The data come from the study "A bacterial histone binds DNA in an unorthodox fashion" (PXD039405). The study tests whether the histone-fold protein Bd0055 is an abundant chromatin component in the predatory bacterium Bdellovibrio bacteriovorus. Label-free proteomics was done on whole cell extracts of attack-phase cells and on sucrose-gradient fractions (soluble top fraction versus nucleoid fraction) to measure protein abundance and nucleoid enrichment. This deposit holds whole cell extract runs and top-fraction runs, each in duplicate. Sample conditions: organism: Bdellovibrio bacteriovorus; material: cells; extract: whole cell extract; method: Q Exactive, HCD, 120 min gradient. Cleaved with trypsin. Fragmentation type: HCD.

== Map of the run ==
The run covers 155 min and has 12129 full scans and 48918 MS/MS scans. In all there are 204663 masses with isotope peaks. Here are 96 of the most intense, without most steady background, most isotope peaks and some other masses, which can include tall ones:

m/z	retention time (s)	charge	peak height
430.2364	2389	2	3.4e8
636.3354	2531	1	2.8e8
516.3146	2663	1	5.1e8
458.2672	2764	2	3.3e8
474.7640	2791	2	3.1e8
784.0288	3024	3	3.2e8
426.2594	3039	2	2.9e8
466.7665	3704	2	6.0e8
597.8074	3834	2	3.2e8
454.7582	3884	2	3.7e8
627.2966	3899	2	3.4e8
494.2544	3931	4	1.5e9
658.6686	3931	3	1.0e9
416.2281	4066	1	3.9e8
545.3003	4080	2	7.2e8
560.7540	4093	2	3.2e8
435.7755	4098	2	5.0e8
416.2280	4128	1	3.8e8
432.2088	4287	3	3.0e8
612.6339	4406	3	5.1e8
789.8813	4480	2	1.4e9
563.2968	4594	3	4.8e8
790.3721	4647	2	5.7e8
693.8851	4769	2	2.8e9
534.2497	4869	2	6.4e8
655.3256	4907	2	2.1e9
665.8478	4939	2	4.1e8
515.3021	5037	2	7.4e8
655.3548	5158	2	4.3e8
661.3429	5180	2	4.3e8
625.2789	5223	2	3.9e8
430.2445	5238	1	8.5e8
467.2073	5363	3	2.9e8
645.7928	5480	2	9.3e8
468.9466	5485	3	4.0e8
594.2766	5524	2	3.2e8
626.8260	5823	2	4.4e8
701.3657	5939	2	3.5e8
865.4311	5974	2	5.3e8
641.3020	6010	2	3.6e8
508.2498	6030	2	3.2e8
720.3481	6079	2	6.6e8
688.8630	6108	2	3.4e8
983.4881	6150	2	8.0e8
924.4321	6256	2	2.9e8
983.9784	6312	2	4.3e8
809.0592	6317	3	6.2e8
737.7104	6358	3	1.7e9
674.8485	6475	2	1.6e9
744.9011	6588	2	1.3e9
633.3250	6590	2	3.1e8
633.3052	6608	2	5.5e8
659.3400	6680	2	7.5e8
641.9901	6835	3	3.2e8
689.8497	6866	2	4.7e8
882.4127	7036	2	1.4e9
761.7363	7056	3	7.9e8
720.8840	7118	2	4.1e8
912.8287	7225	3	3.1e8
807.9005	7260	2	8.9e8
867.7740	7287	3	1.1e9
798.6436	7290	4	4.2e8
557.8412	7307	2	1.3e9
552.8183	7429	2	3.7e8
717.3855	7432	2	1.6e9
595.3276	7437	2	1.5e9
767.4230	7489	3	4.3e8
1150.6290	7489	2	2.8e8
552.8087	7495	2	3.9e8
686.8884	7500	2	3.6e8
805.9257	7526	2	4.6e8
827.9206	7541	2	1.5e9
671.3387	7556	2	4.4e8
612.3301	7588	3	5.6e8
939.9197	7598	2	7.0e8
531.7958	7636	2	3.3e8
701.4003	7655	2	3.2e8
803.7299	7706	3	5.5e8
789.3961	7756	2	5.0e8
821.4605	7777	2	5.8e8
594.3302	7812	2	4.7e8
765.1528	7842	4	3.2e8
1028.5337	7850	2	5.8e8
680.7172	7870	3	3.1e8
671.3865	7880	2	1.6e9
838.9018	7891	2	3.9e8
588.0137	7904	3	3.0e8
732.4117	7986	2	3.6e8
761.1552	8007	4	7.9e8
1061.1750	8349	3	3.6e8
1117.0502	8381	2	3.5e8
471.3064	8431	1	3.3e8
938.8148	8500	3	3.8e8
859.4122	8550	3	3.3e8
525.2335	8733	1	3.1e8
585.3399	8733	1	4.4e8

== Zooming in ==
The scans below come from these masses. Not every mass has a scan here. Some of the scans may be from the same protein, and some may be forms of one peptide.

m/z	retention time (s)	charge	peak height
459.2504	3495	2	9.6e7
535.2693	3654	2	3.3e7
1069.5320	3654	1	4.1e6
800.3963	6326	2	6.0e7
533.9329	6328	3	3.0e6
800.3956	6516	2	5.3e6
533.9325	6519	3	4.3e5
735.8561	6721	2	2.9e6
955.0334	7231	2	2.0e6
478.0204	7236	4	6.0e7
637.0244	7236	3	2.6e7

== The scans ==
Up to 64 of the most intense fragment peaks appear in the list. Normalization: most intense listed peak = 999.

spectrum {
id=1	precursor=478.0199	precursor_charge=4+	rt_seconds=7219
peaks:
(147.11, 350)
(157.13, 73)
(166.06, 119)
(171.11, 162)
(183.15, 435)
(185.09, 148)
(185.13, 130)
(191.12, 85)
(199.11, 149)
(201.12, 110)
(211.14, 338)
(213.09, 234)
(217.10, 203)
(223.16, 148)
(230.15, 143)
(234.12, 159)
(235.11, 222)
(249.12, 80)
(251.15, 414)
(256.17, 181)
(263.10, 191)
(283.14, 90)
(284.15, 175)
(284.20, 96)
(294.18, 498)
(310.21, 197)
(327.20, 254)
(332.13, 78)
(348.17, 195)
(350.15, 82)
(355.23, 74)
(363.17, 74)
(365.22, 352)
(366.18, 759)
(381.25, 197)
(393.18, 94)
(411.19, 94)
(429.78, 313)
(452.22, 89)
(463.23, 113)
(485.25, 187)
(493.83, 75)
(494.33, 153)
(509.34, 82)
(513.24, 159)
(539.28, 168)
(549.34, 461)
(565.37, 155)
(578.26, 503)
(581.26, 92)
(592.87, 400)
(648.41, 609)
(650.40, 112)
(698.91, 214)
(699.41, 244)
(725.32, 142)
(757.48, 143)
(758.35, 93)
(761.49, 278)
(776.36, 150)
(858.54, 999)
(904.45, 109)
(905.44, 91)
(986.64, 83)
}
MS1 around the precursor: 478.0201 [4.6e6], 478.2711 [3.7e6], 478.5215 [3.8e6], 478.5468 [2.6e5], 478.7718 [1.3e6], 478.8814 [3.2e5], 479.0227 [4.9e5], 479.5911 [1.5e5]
Best candidate: FDLHPDPTKPLVALAFK
Match confidence: 99%
Protein: Elongation factor G 2 (fusA2, Q6MP77)
Matched peaks: 147.11: y1 | 157.13: AL-CO internal | 171.11: VA internal | 183.15: PL-CO internal | 185.09: PD-CO internal | 185.13: AL internal | 199.11: PT internal | 211.14: PL internal | 213.09: PD internal | 223.16: LH-CO internal | 230.15: TK internal | 235.11: a2 | 251.15: LH internal | 256.17: ALA internal | 263.10: b2 | 284.20: LVA internal | 294.18: y2 | 310.21: PLV internal | 327.20: PTK internal | 350.15: HPD internal | 355.23: VALA internal | 363.17: b6(2+) | 365.22: y3 | 366.18: DLH internal | 381.25: y7(2+) | 411.19: PDPT internal | 429.78: y8(2+) | 463.23: DLHP internal | 485.25: a4 | 493.83: y9(2+) | 494.33: PLVAL internal | 513.24: b4 | 539.28: PDPTK internal | 549.34: y5 | 565.37: PLVALA internal | 592.87: y11(2+) | 648.41: y6 | 698.91: y13(2+) | 699.41: y13(2+) M+1 | 725.32: b6 | 761.49: y7 | 858.54: y8 | 986.64: y9

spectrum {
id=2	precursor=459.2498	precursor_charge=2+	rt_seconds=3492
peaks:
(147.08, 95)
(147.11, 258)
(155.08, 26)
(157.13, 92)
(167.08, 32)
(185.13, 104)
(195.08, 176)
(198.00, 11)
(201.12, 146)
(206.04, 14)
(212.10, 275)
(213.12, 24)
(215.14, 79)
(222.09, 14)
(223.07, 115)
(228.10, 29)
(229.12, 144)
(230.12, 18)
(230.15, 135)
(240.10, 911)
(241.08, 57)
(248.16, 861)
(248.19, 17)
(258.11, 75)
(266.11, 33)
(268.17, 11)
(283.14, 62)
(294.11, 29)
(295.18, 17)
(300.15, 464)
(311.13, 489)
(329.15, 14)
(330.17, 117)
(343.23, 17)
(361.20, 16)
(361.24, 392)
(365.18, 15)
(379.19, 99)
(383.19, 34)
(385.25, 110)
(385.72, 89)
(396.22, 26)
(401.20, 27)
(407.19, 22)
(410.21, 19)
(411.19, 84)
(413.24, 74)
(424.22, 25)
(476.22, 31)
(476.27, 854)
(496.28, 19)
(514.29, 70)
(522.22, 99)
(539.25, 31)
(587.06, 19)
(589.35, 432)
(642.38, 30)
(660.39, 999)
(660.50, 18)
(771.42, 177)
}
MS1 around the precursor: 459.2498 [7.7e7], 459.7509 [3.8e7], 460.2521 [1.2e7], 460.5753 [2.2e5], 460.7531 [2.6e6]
Best candidate: EQALDITK
Match confidence: 50%
Competing matches: EQALDLTK - 50%
Leucine and isoleucine cannot be told apart here.
Protein: Elongation factor G 2 (fusA2, Q6MP77)
Matched peaks, taking the likeliest candidate: 147.11: y1 | 157.13: AL-CO internal | 185.13: AL internal | 201.12: LD-CO internal | 215.14: IT internal | 229.12: LD internal | 230.12: a2 | 230.15: y2-H2O | 240.10: b2-H2O | 241.08: b2-NH3 | 248.16: y2 | 258.11: b2 | 295.18: y5(2+) | 300.15: ALD internal | 311.13: b3-H2O | 329.15: b3 | 330.17: DIT internal | 343.23: y3-H2O | 361.24: y3 | 385.72: y7-H2O(2+) | 413.24: ALDI internal | 424.22: b4-H2O | 476.27: y4 | 539.25: b5-H2O | 589.35: y5 | 642.38: y6-H2O | 660.39: y6 | 771.42: y7-NH3

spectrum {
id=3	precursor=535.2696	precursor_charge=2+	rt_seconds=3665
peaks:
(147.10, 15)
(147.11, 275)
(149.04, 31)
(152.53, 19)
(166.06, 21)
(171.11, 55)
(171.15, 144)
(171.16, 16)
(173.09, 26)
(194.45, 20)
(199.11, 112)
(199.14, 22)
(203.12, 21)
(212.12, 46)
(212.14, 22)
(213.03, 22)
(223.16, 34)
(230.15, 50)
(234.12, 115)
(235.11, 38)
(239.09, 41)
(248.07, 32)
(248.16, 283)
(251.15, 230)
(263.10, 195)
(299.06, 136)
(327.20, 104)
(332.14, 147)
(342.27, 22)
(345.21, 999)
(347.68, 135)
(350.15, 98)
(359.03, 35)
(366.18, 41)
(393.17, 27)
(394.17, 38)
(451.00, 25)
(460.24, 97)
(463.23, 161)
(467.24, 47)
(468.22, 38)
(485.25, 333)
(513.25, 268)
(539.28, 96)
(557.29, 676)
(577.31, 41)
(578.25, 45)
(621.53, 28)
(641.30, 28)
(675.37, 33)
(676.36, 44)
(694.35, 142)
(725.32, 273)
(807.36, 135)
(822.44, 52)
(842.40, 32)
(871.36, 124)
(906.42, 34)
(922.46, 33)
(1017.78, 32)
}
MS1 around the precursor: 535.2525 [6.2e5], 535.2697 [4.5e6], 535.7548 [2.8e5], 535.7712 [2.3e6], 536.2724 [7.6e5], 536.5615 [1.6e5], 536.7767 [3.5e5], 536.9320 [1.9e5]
Relative to scan 1, the neutral mass is about 839.53 Da lighter. Recurring here: that scan's b2, b4, b6 and y1.
Best candidate: FDLHPDPTK
Match confidence: 99%
Protein: Elongation factor G 2 (fusA2, Q6MP77)
Matched peaks: 147.11: y1 | 171.11: PT-CO internal | 199.11: PT internal | 223.16: LH-CO internal | 230.15: y2-H2O | 235.11: a2 | 248.16: y2 | 251.15: LH internal | 263.10: b2 | 327.20: y3-H2O | 345.21: y3 | 347.68: y6(2+) | 350.15: HPD internal | 366.18: DLH internal | 460.24: y4 | 463.23: DLHP internal | 485.25: a4 | 513.25: b4 | 539.28: y5-H2O | 557.29: y5 | 694.35: y6 | 725.32: b6 | 922.46: y8

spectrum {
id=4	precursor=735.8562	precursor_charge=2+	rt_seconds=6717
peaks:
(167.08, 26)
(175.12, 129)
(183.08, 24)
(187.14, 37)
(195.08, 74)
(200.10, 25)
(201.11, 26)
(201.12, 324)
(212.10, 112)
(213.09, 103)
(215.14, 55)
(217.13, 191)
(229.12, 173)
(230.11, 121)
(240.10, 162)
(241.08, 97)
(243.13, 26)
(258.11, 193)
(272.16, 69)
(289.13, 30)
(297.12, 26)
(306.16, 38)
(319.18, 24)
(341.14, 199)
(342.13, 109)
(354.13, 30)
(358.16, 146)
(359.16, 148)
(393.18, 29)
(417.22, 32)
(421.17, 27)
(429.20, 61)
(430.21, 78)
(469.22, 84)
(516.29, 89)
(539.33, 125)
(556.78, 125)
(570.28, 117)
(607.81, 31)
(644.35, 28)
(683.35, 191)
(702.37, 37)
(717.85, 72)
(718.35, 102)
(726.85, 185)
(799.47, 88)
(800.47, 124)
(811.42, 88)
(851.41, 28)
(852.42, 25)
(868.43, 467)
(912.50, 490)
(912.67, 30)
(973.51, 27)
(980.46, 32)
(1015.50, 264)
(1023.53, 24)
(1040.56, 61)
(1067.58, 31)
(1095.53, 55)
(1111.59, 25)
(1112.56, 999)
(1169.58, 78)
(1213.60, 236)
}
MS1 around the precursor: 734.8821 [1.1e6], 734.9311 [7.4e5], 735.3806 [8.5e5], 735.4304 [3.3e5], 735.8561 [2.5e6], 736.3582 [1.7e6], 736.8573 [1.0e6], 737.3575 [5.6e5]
Best candidate: QETPFGQLTYMR
Match confidence: 99%
Protein: Elongation factor G 2 (fusA2, Q6MP77)
Matched peaks: 175.12: y1 | 187.14: LT-CO internal | 215.14: LT internal | 230.11: a2 | 240.10: b2-H2O | 241.08: b2-NH3 | 258.11: b2 | 289.13: y2-NH3 | 306.16: y2 | 341.14: b3-H2O | 342.13: b3-NH3 | 359.16: b3 | 430.21: PFGQ internal | 469.22: y3 | 556.78: y9(2+) | 570.28: y4 | 683.35: y5 | 726.85: prec-H2O(2+) | 811.42: y6 | 851.41: y7-NH3 | 868.43: y7 | 1015.50: y8 | 1095.53: y9-NH3 | 1112.56: y9 | 1213.60: y10

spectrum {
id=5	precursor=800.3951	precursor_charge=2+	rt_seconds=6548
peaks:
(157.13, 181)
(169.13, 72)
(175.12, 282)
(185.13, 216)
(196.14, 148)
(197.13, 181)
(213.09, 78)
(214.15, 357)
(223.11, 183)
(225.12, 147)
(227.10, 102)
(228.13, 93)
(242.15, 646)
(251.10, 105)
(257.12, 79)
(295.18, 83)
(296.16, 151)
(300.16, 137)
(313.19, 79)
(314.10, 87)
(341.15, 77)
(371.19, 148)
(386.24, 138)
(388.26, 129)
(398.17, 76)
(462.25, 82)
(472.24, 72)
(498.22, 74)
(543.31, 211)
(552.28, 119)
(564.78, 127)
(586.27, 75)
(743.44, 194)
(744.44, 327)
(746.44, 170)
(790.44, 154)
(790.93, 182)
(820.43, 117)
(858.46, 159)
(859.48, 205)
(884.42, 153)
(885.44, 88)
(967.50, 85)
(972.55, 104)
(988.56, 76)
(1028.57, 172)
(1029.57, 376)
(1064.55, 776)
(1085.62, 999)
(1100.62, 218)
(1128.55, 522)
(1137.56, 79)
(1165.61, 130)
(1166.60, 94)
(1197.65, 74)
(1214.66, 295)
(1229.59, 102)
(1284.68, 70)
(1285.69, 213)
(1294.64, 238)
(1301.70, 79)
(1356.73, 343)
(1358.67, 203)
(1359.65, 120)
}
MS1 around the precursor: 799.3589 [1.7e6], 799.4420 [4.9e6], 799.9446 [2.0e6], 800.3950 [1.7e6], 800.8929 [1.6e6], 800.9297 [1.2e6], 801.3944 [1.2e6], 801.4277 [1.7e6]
Best candidate: LQETPFGQLTYM[Oxidation]R
Match confidence: 99%
Protein: Elongation factor G 2 (fusA2, Q6MP77)
Matched peaks: 175.12: y1 | 214.15: a2 | 225.12: b2-NH3 | 242.15: b2 | 371.19: b3 | 472.24: b4 | 564.78: y9(2+) | 586.27: y4 | 820.43: y7-CH4SO | 884.42: y7 | 967.50: y8-CH4SO | 1064.55: y9-CH4SO | 1128.55: y9 | 1229.59: y10 | 1294.64: y11-CH4SO
Probably mixed in: ALDSEPELSTAVAGLK [z=2] - 185.13: b2 | 300.16: b3 | 388.26: y4 | 746.44: y8 | 988.56: y10 | 1085.62: y11 | 1214.66: y12 | 1301.70: y13

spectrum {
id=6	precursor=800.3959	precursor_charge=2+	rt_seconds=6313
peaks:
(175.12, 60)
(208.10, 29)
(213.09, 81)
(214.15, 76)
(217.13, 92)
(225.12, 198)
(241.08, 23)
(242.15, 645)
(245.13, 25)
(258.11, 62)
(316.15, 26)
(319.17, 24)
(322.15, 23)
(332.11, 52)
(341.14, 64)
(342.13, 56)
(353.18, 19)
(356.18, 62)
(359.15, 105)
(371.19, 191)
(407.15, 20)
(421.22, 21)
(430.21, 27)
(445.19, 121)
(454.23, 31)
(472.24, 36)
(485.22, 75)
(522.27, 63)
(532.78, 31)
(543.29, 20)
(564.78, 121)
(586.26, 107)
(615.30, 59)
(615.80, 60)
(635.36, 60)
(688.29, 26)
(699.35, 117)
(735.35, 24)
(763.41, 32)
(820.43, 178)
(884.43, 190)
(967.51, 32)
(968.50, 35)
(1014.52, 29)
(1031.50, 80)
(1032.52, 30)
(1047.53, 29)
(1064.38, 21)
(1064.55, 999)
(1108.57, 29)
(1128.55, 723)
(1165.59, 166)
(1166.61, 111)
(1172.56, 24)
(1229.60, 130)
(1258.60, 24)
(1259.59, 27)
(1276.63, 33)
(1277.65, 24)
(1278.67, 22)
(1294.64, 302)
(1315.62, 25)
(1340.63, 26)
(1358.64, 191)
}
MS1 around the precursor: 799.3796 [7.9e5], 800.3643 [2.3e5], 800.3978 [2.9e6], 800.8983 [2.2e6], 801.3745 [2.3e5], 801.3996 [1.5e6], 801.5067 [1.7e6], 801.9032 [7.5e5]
The same precursor as scan 5, but 4 min earlier. Recurring here: that scan's b3, b4, y1, y4, y7, y9, y9(2+) and y10.
Best candidate: LQETPFGQLTYM[Oxidation]R
Match confidence: 99%
Protein: Elongation factor G 2 (fusA2, Q6MP77)
Matched peaks: 175.12: y1 | 214.15: a2 | 217.13: PF-CO internal | 225.12: b2-NH3 | 242.15: b2 | 245.13: PF internal | 258.11: QE internal | 322.15: y2 | 341.14: QET-H2O internal | 353.18: b3-H2O | 359.15: QET internal | 371.19: b3 | 421.22: y3-CH4SO | 430.21: PFGQ internal | 454.23: b4-H2O | 472.24: b4 | 485.22: y3 | 522.27: y4-CH4SO | 532.78: y9-CH4SO(2+) | 564.78: y9(2+) | 586.26: y4 | 615.30: y10(2+) | 615.80: y10(2+) M+1 | 635.36: y5-CH4SO | 699.35: y5 | 735.35: y12-NH3(2+) | 763.41: y6-CH4SO | 820.43: y7-CH4SO | 884.43: y7 | 967.51: y8-CH4SO | 968.50: y8-CH4SO M+1 | 1014.52: b9 | 1031.50: y8 | 1064.55: y9-CH4SO | 1128.55: y9 | 1165.59: y10-CH4SO | 1229.60: y10 | 1294.64: y11-CH4SO | 1340.63: y11-H2O | 1358.64: y11

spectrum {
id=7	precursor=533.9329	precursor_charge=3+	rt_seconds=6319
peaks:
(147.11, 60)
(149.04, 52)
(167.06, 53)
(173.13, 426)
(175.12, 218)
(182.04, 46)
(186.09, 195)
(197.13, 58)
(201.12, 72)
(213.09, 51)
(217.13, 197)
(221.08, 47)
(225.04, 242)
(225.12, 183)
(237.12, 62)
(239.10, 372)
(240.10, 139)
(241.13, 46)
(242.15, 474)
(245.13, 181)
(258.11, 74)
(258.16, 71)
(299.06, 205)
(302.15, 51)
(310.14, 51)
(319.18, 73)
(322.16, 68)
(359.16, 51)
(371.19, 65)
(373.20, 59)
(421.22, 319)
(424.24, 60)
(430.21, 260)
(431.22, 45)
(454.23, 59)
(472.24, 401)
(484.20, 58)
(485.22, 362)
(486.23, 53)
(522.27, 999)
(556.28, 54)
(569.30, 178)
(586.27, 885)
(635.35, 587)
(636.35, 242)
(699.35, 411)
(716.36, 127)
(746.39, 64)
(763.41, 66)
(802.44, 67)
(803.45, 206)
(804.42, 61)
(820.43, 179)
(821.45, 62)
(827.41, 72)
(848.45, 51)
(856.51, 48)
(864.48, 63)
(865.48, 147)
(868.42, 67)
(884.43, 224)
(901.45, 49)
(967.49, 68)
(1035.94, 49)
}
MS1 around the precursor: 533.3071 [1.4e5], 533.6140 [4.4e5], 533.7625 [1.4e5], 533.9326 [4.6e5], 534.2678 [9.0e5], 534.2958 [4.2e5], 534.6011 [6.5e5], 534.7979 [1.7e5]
The same neutral mass as scan 6, in a different charge state and at about the same time. The peaks in common include that scan's b3, b4, y1, y2, y3, y4, y5 and y7.
Best candidate: LQETPFGQLTYM[Oxidation]R
Match confidence: 99%
Protein: Elongation factor G 2 (fusA2, Q6MP77)
Matched peaks: 175.12: y1 | 225.12: b2-NH3 | 242.15: b2 | 258.16: y2-CH4SO | 302.15: PFG internal | 322.16: y2 | 359.16: QET internal | 371.19: b3 | 421.22: y3-CH4SO | 430.21: PFGQ internal | 454.23: b4-H2O | 472.24: b4 | 485.22: y3 | 522.27: y4-CH4SO | 569.30: b5 | 586.27: y4 | 635.35: y5-CH4SO | 699.35: y5 | 716.36: b6 | 763.41: y6-CH4SO | 820.43: y7-CH4SO | 827.41: y6 | 884.43: y7 | 901.45: b8

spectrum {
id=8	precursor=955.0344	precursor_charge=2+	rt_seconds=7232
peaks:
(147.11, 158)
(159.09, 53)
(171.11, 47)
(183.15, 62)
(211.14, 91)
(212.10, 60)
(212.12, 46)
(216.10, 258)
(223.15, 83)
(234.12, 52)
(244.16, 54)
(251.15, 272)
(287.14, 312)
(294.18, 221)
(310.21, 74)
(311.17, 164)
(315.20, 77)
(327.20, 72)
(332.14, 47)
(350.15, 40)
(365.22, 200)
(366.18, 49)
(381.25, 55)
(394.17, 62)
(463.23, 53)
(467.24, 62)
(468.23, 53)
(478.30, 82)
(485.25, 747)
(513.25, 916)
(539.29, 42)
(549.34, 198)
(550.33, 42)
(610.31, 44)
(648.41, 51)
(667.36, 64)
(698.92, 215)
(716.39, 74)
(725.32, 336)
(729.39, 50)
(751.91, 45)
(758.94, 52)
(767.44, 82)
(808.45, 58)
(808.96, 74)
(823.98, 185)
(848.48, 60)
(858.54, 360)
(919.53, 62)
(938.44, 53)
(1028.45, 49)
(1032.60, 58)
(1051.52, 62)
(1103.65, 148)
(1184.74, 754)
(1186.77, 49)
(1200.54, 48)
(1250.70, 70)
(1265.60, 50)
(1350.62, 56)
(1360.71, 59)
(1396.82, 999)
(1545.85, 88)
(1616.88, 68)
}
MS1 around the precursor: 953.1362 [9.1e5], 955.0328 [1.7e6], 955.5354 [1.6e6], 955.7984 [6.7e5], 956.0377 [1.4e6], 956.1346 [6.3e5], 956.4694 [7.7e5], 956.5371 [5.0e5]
Same neutral mass as scan 1, at another charge and at about the same time. The peaks in common include scan 1's b6, y1, y2, y3, y5, y6, y8 and y13(2+).
Best candidate: FDLHPDPTKPLVALAFK
Match confidence: 99%
Protein: Elongation factor G 2 (fusA2, Q6MP77)
Matched peaks: 147.11: y1 | 171.11: VA internal | 183.15: PL-CO internal | 211.14: PL internal | 223.15: LH-CO internal | 251.15: LH internal | 294.18: y2 | 310.21: PLV internal | 327.20: PTK internal | 350.15: HPD internal | 365.22: y3 | 366.18: DLH internal | 381.25: PLVA internal | 463.23: DLHP internal | 478.30: y4 | 485.25: a4 | 513.25: b4 | 539.29: PDPTK internal | 549.34: y5 | 610.31: b5 | 648.41: y6 | 698.92: y13(2+) | 716.39: b13(2+) | 725.32: b6 | 758.94: y14-NH3(2+) | 767.44: y14(2+) | 808.45: b15(2+) | 808.96: b15(2+) M+1 | 823.98: y15(2+) | 858.54: y8 | 1051.52: b9 | 1184.74: y11 | 1360.71: b12 | 1396.82: y13

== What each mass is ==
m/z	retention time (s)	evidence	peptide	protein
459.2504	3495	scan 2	EQALDITK (I or L uncertain)	fusA2
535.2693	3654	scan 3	FDLHPDPTK	fusA2
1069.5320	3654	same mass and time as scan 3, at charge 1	FDLHPDPTK	fusA2
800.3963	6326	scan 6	LQETPFGQLTYM[Oxidation]R	fusA2
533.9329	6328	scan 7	LQETPFGQLTYM[Oxidation]R	fusA2
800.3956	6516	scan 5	LQETPFGQLTYM[Oxidation]R	fusA2
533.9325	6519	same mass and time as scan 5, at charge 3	LQETPFGQLTYM[Oxidation]R	fusA2
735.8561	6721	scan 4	QETPFGQLTYMR	fusA2
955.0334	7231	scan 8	FDLHPDPTKPLVALAFK	fusA2
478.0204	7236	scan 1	FDLHPDPTKPLVALAFK	fusA2
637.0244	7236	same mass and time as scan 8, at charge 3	FDLHPDPTKPLVALAFK	fusA2

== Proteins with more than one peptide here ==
- Scans 1, 2, 3, 4, 5, 6, 7 and 8: 5 peptides of Elongation factor G 2 (fusA2, Q6MP77). These scans cover residues 289-296 and 301-330 of its 702 residues.